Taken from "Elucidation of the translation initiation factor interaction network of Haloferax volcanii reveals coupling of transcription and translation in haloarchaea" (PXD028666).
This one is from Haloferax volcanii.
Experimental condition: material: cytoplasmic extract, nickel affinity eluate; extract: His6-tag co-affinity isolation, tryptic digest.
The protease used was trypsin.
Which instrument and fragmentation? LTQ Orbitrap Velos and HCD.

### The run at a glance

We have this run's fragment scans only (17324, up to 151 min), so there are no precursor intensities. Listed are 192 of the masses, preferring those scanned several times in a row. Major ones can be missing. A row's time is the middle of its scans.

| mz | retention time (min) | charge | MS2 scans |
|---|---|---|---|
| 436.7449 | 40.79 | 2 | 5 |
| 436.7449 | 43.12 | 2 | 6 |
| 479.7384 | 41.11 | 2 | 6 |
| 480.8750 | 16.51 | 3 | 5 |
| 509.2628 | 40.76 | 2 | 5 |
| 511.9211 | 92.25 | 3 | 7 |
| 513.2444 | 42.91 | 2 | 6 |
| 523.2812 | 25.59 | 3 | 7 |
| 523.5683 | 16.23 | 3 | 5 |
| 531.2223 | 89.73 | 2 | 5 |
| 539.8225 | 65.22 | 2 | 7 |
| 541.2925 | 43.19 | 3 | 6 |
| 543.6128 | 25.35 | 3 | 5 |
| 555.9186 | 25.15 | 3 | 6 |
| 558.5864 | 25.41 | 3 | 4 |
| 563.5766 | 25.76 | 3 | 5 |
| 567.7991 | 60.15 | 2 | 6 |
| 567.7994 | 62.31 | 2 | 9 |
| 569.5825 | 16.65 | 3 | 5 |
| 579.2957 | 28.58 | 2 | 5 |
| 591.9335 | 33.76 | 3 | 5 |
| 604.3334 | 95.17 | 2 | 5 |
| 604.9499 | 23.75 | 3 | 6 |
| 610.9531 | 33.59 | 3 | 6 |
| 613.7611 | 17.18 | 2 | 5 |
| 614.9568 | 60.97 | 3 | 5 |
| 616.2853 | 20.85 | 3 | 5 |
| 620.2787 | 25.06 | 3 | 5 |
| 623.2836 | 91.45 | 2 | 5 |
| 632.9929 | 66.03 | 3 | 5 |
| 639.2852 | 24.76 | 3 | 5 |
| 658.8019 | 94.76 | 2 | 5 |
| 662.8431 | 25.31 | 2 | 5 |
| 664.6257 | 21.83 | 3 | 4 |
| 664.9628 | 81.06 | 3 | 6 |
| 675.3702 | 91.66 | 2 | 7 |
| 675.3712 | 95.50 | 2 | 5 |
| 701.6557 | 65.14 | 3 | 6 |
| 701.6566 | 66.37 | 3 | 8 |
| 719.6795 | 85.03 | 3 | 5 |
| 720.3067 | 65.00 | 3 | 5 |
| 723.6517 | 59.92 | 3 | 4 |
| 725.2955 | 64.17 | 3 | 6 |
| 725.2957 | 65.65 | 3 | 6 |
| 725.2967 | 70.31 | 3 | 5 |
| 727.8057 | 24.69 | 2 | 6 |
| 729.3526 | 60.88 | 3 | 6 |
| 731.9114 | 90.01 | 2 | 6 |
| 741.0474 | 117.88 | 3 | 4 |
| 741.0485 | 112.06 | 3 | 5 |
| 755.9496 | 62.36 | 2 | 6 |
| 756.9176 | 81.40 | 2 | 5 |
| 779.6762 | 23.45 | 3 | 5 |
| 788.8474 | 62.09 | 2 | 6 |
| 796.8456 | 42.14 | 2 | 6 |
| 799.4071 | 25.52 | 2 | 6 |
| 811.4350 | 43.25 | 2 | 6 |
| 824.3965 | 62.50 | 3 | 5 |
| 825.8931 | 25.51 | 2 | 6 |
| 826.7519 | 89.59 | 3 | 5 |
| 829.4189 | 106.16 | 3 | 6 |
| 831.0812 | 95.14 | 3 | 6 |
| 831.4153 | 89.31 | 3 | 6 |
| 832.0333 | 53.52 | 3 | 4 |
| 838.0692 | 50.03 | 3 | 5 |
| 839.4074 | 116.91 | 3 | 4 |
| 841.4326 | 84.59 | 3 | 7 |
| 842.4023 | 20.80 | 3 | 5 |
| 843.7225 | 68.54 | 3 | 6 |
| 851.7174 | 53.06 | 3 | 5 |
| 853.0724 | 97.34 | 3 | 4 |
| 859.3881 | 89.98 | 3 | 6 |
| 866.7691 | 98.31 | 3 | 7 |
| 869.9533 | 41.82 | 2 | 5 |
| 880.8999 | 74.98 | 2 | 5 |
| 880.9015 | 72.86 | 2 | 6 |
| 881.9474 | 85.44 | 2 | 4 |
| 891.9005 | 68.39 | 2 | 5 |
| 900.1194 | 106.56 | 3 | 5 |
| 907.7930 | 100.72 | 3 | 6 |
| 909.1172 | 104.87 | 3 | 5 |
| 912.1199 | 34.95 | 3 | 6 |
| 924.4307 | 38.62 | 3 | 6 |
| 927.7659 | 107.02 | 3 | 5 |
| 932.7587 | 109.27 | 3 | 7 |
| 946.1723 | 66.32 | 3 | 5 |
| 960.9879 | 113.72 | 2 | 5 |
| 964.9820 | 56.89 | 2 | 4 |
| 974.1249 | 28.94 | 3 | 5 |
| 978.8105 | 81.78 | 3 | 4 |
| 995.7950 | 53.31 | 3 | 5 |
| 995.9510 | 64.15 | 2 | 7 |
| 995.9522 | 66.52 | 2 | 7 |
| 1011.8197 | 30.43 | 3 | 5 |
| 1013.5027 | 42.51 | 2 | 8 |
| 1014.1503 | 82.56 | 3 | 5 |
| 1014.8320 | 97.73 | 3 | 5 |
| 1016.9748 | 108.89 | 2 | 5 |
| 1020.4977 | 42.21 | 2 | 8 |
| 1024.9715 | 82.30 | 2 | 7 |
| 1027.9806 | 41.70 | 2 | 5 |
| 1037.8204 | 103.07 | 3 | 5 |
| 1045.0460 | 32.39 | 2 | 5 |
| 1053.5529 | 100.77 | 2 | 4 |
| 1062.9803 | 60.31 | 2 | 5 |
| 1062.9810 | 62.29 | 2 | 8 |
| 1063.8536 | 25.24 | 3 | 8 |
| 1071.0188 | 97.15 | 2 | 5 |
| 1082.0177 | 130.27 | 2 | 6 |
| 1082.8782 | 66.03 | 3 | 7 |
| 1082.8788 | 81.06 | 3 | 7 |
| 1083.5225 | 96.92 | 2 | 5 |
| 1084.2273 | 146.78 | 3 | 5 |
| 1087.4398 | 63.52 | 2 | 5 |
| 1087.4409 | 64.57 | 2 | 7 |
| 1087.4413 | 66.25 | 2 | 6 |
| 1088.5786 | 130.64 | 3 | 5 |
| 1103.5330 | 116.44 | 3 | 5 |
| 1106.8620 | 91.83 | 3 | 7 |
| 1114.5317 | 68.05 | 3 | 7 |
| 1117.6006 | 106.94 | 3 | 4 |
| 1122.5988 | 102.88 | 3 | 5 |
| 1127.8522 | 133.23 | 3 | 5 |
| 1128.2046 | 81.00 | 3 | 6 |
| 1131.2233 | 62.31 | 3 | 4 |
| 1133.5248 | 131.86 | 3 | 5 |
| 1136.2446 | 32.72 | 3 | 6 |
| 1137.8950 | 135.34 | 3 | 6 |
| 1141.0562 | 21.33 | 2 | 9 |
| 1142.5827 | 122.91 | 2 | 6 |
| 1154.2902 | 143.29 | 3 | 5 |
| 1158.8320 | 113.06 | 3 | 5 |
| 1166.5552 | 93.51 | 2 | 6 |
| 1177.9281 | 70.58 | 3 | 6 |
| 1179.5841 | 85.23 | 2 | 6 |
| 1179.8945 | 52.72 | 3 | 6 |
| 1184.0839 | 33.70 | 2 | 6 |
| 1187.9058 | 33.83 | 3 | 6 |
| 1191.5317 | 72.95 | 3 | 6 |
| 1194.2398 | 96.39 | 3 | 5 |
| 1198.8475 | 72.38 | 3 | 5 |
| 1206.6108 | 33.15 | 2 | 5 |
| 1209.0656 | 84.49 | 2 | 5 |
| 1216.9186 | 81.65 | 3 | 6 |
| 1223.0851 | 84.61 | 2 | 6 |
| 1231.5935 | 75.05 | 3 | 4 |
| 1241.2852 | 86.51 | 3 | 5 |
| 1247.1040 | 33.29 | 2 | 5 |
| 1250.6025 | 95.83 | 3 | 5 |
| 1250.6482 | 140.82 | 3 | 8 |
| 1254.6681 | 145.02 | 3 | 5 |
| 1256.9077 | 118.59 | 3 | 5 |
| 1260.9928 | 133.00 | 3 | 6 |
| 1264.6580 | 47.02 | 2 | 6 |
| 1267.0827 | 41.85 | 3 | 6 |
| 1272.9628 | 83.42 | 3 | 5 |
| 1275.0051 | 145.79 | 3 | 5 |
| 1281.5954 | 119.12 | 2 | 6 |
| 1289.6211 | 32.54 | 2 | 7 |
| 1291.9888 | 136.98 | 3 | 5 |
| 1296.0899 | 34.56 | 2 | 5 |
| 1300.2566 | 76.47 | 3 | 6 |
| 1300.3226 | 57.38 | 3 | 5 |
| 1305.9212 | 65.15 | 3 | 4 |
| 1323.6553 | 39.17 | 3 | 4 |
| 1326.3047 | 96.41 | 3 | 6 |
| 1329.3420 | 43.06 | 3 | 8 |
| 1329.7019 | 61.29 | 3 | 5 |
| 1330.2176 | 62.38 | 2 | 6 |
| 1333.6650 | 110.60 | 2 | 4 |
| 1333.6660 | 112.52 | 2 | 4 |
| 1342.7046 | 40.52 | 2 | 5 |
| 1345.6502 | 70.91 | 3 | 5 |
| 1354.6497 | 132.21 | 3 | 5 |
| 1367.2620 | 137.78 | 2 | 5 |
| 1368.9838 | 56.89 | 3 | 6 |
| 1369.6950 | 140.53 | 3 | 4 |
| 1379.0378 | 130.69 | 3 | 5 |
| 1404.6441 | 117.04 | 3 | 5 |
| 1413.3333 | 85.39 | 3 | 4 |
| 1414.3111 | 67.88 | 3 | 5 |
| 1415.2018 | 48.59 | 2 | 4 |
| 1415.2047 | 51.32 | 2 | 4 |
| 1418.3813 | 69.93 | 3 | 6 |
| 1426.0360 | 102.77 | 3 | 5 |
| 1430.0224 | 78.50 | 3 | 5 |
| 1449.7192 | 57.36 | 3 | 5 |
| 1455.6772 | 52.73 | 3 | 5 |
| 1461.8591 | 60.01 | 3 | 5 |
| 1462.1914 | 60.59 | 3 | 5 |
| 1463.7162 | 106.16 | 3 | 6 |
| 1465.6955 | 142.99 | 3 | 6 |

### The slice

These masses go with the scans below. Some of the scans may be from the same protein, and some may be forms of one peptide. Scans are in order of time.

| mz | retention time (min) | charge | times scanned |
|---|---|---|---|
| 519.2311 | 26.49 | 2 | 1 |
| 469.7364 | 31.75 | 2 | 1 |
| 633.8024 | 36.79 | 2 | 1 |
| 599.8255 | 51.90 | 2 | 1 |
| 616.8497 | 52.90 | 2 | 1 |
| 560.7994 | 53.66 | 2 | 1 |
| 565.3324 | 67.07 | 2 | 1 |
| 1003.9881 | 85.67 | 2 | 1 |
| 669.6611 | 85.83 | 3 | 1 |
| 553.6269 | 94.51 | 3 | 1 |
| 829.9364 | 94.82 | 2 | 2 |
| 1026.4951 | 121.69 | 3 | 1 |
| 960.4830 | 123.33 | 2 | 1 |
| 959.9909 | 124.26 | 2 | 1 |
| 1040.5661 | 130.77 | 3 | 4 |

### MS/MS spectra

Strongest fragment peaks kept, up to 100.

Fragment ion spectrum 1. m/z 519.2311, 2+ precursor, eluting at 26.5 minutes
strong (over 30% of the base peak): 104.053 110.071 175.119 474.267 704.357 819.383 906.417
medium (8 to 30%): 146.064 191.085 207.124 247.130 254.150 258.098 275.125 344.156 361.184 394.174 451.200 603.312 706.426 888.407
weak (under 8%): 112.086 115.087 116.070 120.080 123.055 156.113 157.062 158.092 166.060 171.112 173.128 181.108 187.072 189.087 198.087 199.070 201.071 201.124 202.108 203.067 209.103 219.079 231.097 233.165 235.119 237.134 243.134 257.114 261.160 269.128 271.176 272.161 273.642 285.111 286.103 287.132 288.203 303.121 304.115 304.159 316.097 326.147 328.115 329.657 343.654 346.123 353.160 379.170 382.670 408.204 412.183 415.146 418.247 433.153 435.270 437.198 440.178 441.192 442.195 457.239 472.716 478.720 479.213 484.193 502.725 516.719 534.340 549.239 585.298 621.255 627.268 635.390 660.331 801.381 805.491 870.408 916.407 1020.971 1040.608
Peptide candidates:
1) MSDTELGER: almost certain
Protein: Lrp/AsnC family transcriptional regulator (JK351_17830, A0A8T5C575)
Fragment ions:
* 104.053 = immonium M
* 112.086 = immonium R-NH3
* 158.092 = y1-NH3
* 171.112 = int LG
* 175.119 = y1
* 187.072 = int GE
* 191.085 = a2
* 201.071 = b2-H2O
* 203.067 = int SD
* 219.079 = b2
* 231.097 = int TE
* 243.134 = int EL
* 286.103 = int SDT-H2O
* 287.132 = y2-NH3
* 304.115 = int SDT
* 304.159 = y2
* 316.097 = b3-H2O
* 328.115 = int DTE-H2O
* 344.156 = y3-NH3
* 346.123 = int DTE
* 361.184 = y3
* 433.153 = int SDTE
* 457.239 = y4-NH3
* 474.267 = y4
* 585.298 = y5-H2O
* 603.312 = y5
* 704.357 = y6
* 819.383 = y7
* 888.407 = y8-H2O
* 906.417 = y8

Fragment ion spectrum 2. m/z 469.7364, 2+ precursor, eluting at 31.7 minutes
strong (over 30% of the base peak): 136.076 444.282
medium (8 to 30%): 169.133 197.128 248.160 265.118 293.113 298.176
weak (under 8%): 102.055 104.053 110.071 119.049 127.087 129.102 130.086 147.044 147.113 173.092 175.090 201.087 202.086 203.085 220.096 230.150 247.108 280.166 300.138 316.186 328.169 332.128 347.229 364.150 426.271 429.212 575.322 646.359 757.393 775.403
Peptide candidates:
1) YEAMPVTK: almost certain
Protein: Lrp/AsnC family transcriptional regulator (JK351_17830, A0A8T5C575)
Fragment ions:
* 102.055 = immonium E
* 104.053 = immonium M
* 129.102 = y1-H2O
* 130.086 = y1-NH3
* 136.076 = immonium Y
* 147.113 = y1
* 169.133 = int PV-CO
* 173.092 = int EA-CO
* 175.090 = int AM-CO
* 197.128 = int PV
* 201.087 = int EA
* 203.085 = int AM
* 230.150 = y2-H2O
* 248.160 = y2
* 265.118 = a2
* 280.166 = int PVT-H2O
* 293.113 = b2
* 298.176 = int PVT
* 300.138 = int AMP
* 328.169 = int MPV
* 332.128 = int EAM
* 347.229 = y3
* 364.150 = b3
* 426.271 = y4-H2O
* 444.282 = y4
* 575.322 = y5
* 646.359 = y6
* 757.393 = y7-H2O
* 775.403 = y7

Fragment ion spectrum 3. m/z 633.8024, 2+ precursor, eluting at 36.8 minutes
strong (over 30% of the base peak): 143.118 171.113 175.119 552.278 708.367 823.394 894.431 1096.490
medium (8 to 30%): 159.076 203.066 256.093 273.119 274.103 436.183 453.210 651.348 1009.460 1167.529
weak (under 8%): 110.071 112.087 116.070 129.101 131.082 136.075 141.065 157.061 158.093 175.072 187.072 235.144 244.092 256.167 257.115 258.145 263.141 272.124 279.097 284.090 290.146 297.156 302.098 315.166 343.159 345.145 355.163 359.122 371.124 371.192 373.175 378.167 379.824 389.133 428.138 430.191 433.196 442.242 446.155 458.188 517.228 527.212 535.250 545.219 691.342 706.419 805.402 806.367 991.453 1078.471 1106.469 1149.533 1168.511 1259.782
Peptide candidates:
1) VASDADGVVYDR: almost certain
Protein: Putative nickel insertion protein (larC, A0A8T5C467)
Fragment ions:
* 112.087 = immonium R-NH3
* 131.082 = int AS-CO
* 136.075 = immonium Y
* 141.065 = int AS-H2O
* 143.118 = a2
* 158.093 = y1-NH3
* 159.076 = int AS
* 171.113 = b2
* 175.072 = int SD-CO
* 175.119 = y1
* 187.072 = int DA
* 203.066 = int SD
* 235.144 = int VY-CO
* 244.092 = int ADG
* 256.093 = int ASD-H2O
* 256.167 = int GVV
* 258.145 = b3
* 263.141 = int VY
* 272.124 = int DGV
* 273.119 = y2-NH3
* 274.103 = int ASD
* 279.097 = int YD
* 290.146 = y2
* 302.098 = int DAD
* 343.159 = int ADGV
* 355.163 = b4-H2O
* 359.122 = int DADG
* 371.192 = int DGVV
* 373.175 = b4
* 378.167 = int VYD
* 389.133 = int SDAD
* 436.183 = y3-NH3
* 453.210 = y3
* 535.250 = y4-NH3
* 552.278 = y4
* 651.348 = y5
* 691.342 = y6-NH3
* 708.367 = y6
* 806.367 = y7-NH3
* 823.394 = y7
* 894.431 = y8
* 991.453 = y9-H2O
* 1009.460 = y9
* 1078.471 = y10-H2O
* 1096.490 = y10
* 1167.529 = y11

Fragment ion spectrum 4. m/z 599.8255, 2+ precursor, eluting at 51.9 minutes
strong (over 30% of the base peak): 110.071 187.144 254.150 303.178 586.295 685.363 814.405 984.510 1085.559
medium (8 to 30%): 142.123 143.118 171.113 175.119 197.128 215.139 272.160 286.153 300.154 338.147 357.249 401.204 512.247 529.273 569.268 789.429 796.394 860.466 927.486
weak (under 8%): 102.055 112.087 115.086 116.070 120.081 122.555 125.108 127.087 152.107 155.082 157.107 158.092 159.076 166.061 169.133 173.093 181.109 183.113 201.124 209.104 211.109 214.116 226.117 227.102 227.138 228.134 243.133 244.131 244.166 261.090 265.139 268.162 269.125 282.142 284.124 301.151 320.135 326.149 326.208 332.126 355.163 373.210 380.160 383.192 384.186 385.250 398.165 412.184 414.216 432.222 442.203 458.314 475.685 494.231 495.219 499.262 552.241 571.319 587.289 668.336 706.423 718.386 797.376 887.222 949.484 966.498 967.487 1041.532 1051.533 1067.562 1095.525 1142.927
Peptide candidates:
1) ITGIEVGPEQR: almost certain
Protein: Zinc finger protein (JK351_07170, A0A8T5C085)
Fragment ions:
* 102.055 = immonium E
* 112.087 = immonium R-NH3
* 127.087 = int GP-CO
* 143.118 = int GI-CO
* 155.082 = int GP
* 157.107 = y1-H2O
* 158.092 = y1-NH3
* 159.076 = int TG
* 171.113 = int GI
* 175.119 = y1
* 187.144 = a2
* 197.128 = b2-H2O
* 215.139 = b2
* 227.102 = int PE
* 243.133 = int IE
* 244.166 = a3
* 254.150 = b3-H2O
* 272.160 = b3
* 284.124 = int GPE
* 286.153 = y2-NH3
* 300.154 = int GIE
* 303.178 = y2
* 355.163 = int PEQ
* 383.192 = int EVGP
* 401.204 = int TGIE
* 412.184 = int GPEQ
* 432.222 = y3
* 512.247 = y4-NH3
* 529.273 = y4
* 569.268 = y5-NH3
* 586.295 = y5
* 668.336 = y6-NH3
* 685.363 = y6
* 796.394 = y7-H2O
* 797.376 = y7-NH3
* 814.405 = y7
* 927.486 = y8
* 966.498 = y9-H2O
* 967.487 = y9-NH3
* 984.510 = y9
* 1085.559 = y10

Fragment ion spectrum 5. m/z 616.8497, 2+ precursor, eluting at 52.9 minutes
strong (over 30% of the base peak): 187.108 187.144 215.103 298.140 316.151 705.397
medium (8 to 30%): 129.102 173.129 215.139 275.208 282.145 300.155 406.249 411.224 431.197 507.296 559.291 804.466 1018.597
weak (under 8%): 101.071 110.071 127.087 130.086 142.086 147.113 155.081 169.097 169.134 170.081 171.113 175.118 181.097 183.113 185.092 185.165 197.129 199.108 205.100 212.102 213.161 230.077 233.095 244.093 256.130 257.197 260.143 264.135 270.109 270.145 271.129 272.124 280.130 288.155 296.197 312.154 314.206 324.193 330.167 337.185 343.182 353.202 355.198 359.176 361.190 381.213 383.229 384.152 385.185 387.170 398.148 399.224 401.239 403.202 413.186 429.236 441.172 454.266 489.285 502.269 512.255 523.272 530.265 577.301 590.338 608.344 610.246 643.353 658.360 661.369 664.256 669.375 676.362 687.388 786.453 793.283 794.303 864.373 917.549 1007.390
Peptide candidates:
1) DVTIVPTTMKK: almost certain
Protein: Putative nickel insertion protein (larC, A0A8T5C467)
Fragment ions:
* 129.102 = y1-H2O
* 130.086 = y1-NH3
* 147.113 = y1
* 169.134 = int VP-CO
* 171.113 = int PT-CO
* 181.097 = int PT-H2O
* 185.165 = int IV-CO
* 187.108 = a2
* 187.144 = int TI-CO
* 197.129 = int VP
* 199.108 = int PT
* 205.100 = int TM-CO
* 213.161 = int IV
* 215.103 = b2
* 215.139 = int TI
* 233.095 = int TM
* 257.197 = y2-H2O
* 260.143 = int MK
* 275.208 = y2
* 282.145 = int PTT-H2O
* 288.155 = a3
* 296.197 = int VTI-H2O
* 298.140 = b3-H2O
* 300.155 = int PTT
* 314.206 = int VTI
* 316.151 = b3
* 343.182 = int TMK-H2O
* 353.202 = y6++
* 361.190 = int TMK
* 399.224 = int VPTT
* 401.239 = a4
* 406.249 = y3
* 411.224 = b4-H2O
* 429.236 = b4
* 431.197 = int PTTM
* 489.285 = y4-H2O
* 507.296 = y4
* 559.291 = int PTTMK
* 590.338 = y5-H2O
* 608.344 = y5
* 687.388 = y6-H2O
* 705.397 = y6
* 786.453 = y7-H2O
* 804.466 = y7
* 917.549 = y8
* 1018.597 = y9

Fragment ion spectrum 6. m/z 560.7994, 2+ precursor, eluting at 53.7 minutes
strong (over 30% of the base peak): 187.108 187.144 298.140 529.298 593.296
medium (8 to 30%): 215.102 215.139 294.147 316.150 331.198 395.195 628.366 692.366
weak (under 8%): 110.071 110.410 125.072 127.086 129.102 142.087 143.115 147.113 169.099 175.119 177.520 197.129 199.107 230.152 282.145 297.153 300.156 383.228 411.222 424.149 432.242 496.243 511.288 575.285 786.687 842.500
Against scan 5, this peptide measures about 112.10 Da lighter. Shared peaks include that scan's b2, b3 and y1. Moved by the same mass, divided by the ion's charge: scan 5's y3 to 294.147 (y2 here), y4 to 395.195 (y3 here), y5 to 496.243 (y4 here), y6 to 593.296 (y5 here), y6++ to 297.153 (y5++ here).
Peptide candidates:
1) DVTIVPTTM[Oxidation]K: almost certain
Protein: Putative nickel insertion protein (larC, A0A8T5C467)
Fragment ions:
* 129.102 = y1-H2O
* 147.113 = y1
* 187.108 = a2
* 187.144 = int TI-CO
* 197.129 = int VP
* 199.107 = int PT
* 215.102 = b2
* 215.139 = int TI
* 230.152 = y2-CH4SO
* 282.145 = int PTT-H2O
* 294.147 = y2
* 297.153 = y5++
* 298.140 = b3-H2O
* 300.156 = int PTT
* 316.150 = b3
* 331.198 = y3-CH4SO
* 395.195 = y3
* 411.222 = b4-H2O
* 432.242 = y4-CH4SO
* 496.243 = y4
* 529.298 = y5-CH4SO
* 575.285 = y5-H2O
* 593.296 = y5
* 628.366 = y6-CH4SO
* 692.366 = y6
* 842.500 = y8-CH4SO

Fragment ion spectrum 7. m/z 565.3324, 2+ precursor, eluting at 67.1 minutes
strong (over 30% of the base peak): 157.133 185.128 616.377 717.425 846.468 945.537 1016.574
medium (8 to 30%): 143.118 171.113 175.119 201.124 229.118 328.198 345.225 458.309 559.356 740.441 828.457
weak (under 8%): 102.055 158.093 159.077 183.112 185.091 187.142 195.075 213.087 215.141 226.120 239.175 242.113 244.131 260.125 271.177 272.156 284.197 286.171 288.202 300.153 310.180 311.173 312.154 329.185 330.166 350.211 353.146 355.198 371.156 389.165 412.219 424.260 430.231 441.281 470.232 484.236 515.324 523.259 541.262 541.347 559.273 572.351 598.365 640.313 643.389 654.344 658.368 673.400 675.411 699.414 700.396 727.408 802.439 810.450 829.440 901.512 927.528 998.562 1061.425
Peptide candidates:
1) LAVETGTLGIR: almost certain
Protein: Putative nickel insertion protein (larC, A0A8T5C467)
Fragment ions:
* 102.055 = immonium E
* 143.118 = int AV-CO
* 157.133 = a2
* 158.093 = y1-NH3
* 159.077 = int TG
* 171.113 = int AV
* 175.119 = y1
* 185.128 = b2
* 187.142 = int TL-CO
* 201.124 = int VE-CO
* 215.141 = int TL
* 229.118 = int VE
* 242.113 = int TGT-H2O
* 260.125 = int TGT
* 271.177 = y2-NH3
* 284.197 = b3
* 288.202 = y2
* 300.153 = int AVE
* 312.154 = int VET-H2O
* 328.198 = y3-NH3
* 329.185 = int GTLG
* 330.166 = int VET
* 345.225 = y3
* 350.211 = y7-H2O++
* 389.165 = int ETGT
* 441.281 = y4-NH3
* 458.309 = y4
* 541.347 = y5-H2O
* 559.356 = y5
* 598.365 = y6-H2O
* 616.377 = y6
* 654.344 = b7-H2O
* 699.414 = y7-H2O
* 700.396 = y7-NH3
* 717.425 = y7
* 828.457 = y8-H2O
* 829.440 = y8-NH3
* 846.468 = y8
* 927.528 = y9-H2O
* 945.537 = y9
* 998.562 = y10-H2O
* 1016.574 = y10

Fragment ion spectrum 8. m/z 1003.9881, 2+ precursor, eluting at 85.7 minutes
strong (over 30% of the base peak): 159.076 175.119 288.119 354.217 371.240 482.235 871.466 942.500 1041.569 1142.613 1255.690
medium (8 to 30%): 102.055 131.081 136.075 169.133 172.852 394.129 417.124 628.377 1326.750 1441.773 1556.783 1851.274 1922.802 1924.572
Peptide candidates:
1) SAEYDDALTVANETGVPVR: almost certain
Protein: Putative nickel insertion protein (larC, A0A8T5C467)
Fragment ions:
* 102.055 = immonium E
* 131.081 = a2
* 136.075 = immonium Y
* 159.076 = b2
* 175.119 = y1
* 288.119 = b3
* 354.217 = y3-NH3
* 371.240 = y3
* 628.377 = y6
* 871.466 = y8
* 942.500 = y9
* 1041.569 = y10
* 1142.613 = y11
* 1255.690 = y12
* 1326.750 = y13
* 1441.773 = y14
* 1556.783 = y15

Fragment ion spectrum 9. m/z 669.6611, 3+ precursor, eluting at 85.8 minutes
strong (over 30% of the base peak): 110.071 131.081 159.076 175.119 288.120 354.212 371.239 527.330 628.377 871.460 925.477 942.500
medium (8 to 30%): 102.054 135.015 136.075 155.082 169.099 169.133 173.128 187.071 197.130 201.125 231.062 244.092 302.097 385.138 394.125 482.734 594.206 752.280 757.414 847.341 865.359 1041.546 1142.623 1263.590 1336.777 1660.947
Same neutral mass as scan 8, at another charge and at about the same time. The peaks in common include scan 8's b2, b3, y1, y3, y6, y8, y9 and y11.
Peptide candidates:
1) SAEYDDALTVANETGVPVR: almost certain
Protein: Putative nickel insertion protein (larC, A0A8T5C467)
Fragment ions:
* 102.054 = immonium E
* 131.081 = a2
* 136.075 = immonium Y
* 159.076 = b2
* 169.133 = int VP-CO
* 173.128 = int TV-CO
* 175.119 = y1
* 187.071 = int DA
* 197.130 = int VP
* 201.125 = int TV
* 231.062 = int DD
* 244.092 = int NE
* 288.120 = b3
* 302.097 = int DDA
* 354.212 = y3-NH3
* 371.239 = y3
* 394.125 = int YDD
* 527.330 = y5
* 628.377 = y6
* 752.280 = b7
* 757.414 = y7
* 847.341 = b8-H2O
* 865.359 = b8
* 871.460 = y8
* 925.477 = y9-NH3
* 942.500 = y9
* 1142.623 = y11

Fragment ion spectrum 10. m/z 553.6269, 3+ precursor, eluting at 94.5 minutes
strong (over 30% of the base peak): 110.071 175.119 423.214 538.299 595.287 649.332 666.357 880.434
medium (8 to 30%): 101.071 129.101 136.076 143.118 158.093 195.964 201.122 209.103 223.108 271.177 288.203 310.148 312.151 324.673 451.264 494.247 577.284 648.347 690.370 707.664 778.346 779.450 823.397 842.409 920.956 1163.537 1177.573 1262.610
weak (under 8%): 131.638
Peptide candidates:
1) VWHATLGDIQSYLR: almost certain
Protein: Lrp/AsnC family transcriptional regulator (JK351_17830, A0A8T5C575)
Fragment ions:
* 101.071 = immonium Q
* 110.071 = immonium H
* 136.076 = immonium Y
* 158.093 = y1-NH3
* 175.119 = y1
* 209.103 = int HA
* 271.177 = y2-NH3
* 288.203 = y2
* 324.673 = y5-H2O++
* 423.214 = b3
* 451.264 = y3
* 494.247 = b4
* 538.299 = y4
* 577.284 = b5-H2O
* 648.347 = y5-H2O
* 649.332 = y5-NH3
* 666.357 = y5
* 690.370 = b6-H2O
* 779.450 = y6
* 880.434 = b8

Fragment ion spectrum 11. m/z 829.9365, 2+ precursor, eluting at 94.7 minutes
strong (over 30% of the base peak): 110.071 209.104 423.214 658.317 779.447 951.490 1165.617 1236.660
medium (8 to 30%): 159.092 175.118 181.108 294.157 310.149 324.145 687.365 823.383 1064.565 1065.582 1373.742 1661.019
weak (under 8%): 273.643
The same neutral mass as scan 10, in a different charge state and at about the same time. Recurring here: scan 10's b3, y1 and y6.
Peptide candidates:
1) VWHATLGDIQSYLR: almost certain
Protein: Lrp/AsnC family transcriptional regulator (JK351_17830, A0A8T5C575)
Fragment ions:
* 110.071 = immonium H
* 159.092 = immonium W
* 175.118 = y1
* 181.108 = int HA-CO
* 209.104 = int HA
* 310.149 = int HAT
* 324.145 = int WH
* 423.214 = b3
* 687.365 = y12++
* 779.447 = y6
* 951.490 = y8
* 1064.565 = y9
* 1165.617 = y10
* 1236.660 = y11
* 1373.742 = y12

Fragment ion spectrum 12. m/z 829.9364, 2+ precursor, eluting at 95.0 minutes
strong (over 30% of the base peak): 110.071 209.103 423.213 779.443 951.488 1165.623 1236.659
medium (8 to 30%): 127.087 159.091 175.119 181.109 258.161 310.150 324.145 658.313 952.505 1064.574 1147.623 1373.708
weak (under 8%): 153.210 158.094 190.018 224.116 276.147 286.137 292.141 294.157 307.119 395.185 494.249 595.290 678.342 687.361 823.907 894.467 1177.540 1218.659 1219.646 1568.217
Same precursor as scan 11 and at about the same time. Shared peaks include that scan's b3, y1, y6, y8, y9, y10, y11 and y12++.
Peptide candidates:
1) VWHATLGDIQSYLR: almost certain
Protein: Lrp/AsnC family transcriptional regulator (JK351_17830, A0A8T5C575)
Fragment ions:
* 110.071 = immonium H
* 158.094 = y1-NH3
* 159.091 = immonium W
* 175.119 = y1
* 181.109 = int HA-CO
* 209.103 = int HA
* 258.161 = a2
* 286.137 = int LGD
* 292.141 = int HAT-H2O
* 310.150 = int HAT
* 324.145 = int WH
* 395.185 = int WHA
* 423.213 = b3
* 494.249 = b4
* 687.361 = y12++
* 779.443 = y6
* 894.467 = y7
* 951.488 = y8
* 1064.574 = y9
* 1147.623 = y10-H2O
* 1165.623 = y10
* 1218.659 = y11-H2O
* 1236.659 = y11
* 1373.708 = y12

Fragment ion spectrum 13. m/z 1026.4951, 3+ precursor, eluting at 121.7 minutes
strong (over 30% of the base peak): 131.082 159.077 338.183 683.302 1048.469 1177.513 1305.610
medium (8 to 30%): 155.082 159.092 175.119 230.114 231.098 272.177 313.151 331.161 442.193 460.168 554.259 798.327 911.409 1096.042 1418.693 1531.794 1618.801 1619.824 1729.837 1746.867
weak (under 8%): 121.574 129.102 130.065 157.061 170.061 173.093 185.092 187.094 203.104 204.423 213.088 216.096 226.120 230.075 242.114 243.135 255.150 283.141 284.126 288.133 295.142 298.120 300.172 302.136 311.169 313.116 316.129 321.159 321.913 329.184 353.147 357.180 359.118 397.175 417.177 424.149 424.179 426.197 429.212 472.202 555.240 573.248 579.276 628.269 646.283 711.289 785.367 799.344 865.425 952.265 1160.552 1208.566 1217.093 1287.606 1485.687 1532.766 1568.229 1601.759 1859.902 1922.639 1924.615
Peptide candidates:
1) SAATEWLENDTIQSLLKEHLDETDYR: almost certain
Protein: Lrp/AsnC family transcriptional regulator (JK351_17830, A0A8T5C575)
Fragment ions:
* 131.082 = a2
* 155.082 = int AT-H2O
* 159.077 = b2
* 159.092 = immonium W
* 173.093 = int AT
* 175.119 = y1
* 203.104 = int TE-CO
* 213.088 = int TE-H2O
* 216.096 = int QS
* 230.114 = b3
* 231.098 = int TE
* 243.135 = int LE
* 272.177 = int WL-CO
* 284.126 = int ATE-H2O
* 288.133 = int EW-CO
* 298.120 = int EW-H2O
* 300.172 = int WL
* 302.136 = int ATE
* 313.151 = b4-H2O
* 316.129 = int EW
* 321.159 = y2-NH3
* 329.184 = int IQS
* 331.161 = b4
* 338.183 = y2
* 359.118 = int END
* 417.177 = int TEW
* 429.212 = int EWL
* 442.193 = b5-H2O
* 460.168 = int ENDT
* 472.202 = int LEND
* 554.259 = y4
* 628.269 = b6-H2O
* 646.283 = b6
* 683.302 = y5
* 798.327 = y6
* 865.425 = y14-NH3++
* 911.409 = y7
* 1048.469 = y8
* 1177.513 = y9
* 1287.606 = y10-H2O
* 1305.610 = y10
* 1418.693 = y11
* 1618.801 = y13
* 1729.837 = y14-NH3
* 1746.867 = y14

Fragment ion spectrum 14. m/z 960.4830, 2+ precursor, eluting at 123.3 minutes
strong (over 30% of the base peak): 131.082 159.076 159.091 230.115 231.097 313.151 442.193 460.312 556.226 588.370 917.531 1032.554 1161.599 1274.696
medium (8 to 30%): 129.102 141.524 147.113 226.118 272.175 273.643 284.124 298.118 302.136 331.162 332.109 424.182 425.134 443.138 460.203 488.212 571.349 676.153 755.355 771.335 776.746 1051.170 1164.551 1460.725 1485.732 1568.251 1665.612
Against scan 13, the neutral mass is about 1157.51 Da lighter. Shared peaks include that scan's b2, b3 and b4.
Peptide candidates:
1) SAATEWLEN[Deamidated]DTIQSLLK: almost certain
Protein: Lrp/AsnC family transcriptional regulator (JK351_17830, A0A8T5C575)
Fragment ions:
* 129.102 = y1-H2O
* 131.082 = a2
* 147.113 = y1
* 159.076 = b2
* 159.091 = immonium W
* 230.115 = b3
* 231.097 = int TE
* 284.124 = int ATE-H2O
* 302.136 = int ATE
* 313.151 = b4-H2O
* 331.162 = b4
* 332.109 = int N[Deamidated]DT
* 442.193 = b5-H2O
* 460.203 = b5
* 460.312 = y4
* 488.212 = int ATEW
* 571.349 = y5-NH3
* 588.370 = y5
* 917.531 = y8
* 1032.554 = y9
* 1161.599 = y10
* 1274.696 = y11

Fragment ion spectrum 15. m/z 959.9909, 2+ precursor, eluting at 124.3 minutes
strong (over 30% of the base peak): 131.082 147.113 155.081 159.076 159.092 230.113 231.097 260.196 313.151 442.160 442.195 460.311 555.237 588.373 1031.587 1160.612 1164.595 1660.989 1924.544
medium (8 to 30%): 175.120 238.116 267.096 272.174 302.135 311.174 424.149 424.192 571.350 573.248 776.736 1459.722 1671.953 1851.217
Against scan 14, this peptide measures about 0.98 Da lighter. Shared peaks include that scan's b2, b3, y1, y4 and y5. Shifted by that mass: that scan's y9 to 1031.587, y10 to 1160.612.
Peptide candidates:
1) SAATEWLENDTIQSLLK: almost certain
Protein: Lrp/AsnC family transcriptional regulator (JK351_17830, A0A8T5C575)
Fragment ions:
* 131.082 = a2
* 147.113 = y1
* 159.076 = b2
* 159.092 = immonium W
* 230.113 = b3
* 231.097 = int TE
* 260.196 = y2
* 302.135 = int ATE
* 313.151 = b4-H2O
* 442.195 = b5-H2O
* 460.311 = y4
* 571.350 = y5-NH3
* 588.373 = y5
* 1031.587 = y9
* 1160.612 = y10

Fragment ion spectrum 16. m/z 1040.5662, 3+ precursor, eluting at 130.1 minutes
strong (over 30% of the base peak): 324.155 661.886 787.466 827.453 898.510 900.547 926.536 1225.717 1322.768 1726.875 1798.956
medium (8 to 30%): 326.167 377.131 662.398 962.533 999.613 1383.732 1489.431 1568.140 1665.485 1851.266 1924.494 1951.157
Peptide candidates:
1) LVRDEITVLETNLDDAPPEVLGGLQATLK: highly likely
Protein: Putative nickel insertion protein (larC, A0A8T5C467)
Fragment ions:
* 324.155 = int PPE
* 661.886 = y13++
* 787.466 = y8
* 827.453 = b7
* 900.547 = y9
* 926.536 = b8
* 999.613 = y10
* 1225.717 = y12
* 1322.768 = y13
* 1383.732 = b12
* 1726.875 = b15

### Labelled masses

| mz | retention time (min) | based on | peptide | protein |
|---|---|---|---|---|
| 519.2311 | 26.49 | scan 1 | MSDTELGER | Lrp/AsnC family transcriptional regulator (A0A8T5C575) |
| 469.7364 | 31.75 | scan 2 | YEAMPVTK | Lrp/AsnC family transcriptional regulator (A0A8T5C575) |
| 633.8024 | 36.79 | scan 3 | VASDADGVVYDR | larC |
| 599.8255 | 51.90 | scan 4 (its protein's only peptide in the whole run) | ITGIEVGPEQR | Zinc finger protein (A0A8T5C085) (rests on one peptide) |
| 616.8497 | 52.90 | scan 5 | DVTIVPTTMKK | larC |
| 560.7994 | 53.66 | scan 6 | DVTIVPTTM[Oxidation]K | larC |
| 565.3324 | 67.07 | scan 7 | LAVETGTLGIR | larC |
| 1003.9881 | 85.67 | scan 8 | SAEYDDALTVANETGVPVR | larC |
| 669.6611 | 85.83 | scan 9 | SAEYDDALTVANETGVPVR | larC |
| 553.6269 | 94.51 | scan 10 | VWHATLGDIQSYLR | Lrp/AsnC family transcriptional regulator (A0A8T5C575) |
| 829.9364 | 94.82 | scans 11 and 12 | VWHATLGDIQSYLR | Lrp/AsnC family transcriptional regulator (A0A8T5C575) |
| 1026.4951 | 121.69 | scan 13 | SAATEWLENDTIQSLLKEHLDETDYR | Lrp/AsnC family transcriptional regulator (A0A8T5C575) |
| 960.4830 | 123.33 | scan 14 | SAATEWLEN[Deamidated]DTIQSLLK | Lrp/AsnC family transcriptional regulator (A0A8T5C575) |
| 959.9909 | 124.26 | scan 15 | SAATEWLENDTIQSLLK | Lrp/AsnC family transcriptional regulator (A0A8T5C575) |
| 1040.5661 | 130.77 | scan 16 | LVRDEITVLETNLDDAPPEVLGGLQATLK | larC |

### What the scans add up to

- Scans 1, 2, 10, 11, 12, 13, 14 and 15: 5 peptides of Lrp/AsnC family transcriptional regulator (JK351_17830, A0A8T5C575). These scans cover residues 6-31, 42-50, 131-144 and 156-163 of its 174 residues.
- Scans 3, 5, 6, 7, 8, 9 and 16: 6 peptides of Putative nickel insertion protein (larC, A0A8T5C467). These scans cover residues 337-365, 371-381, 404-414 and 446-476 of its 493 residues.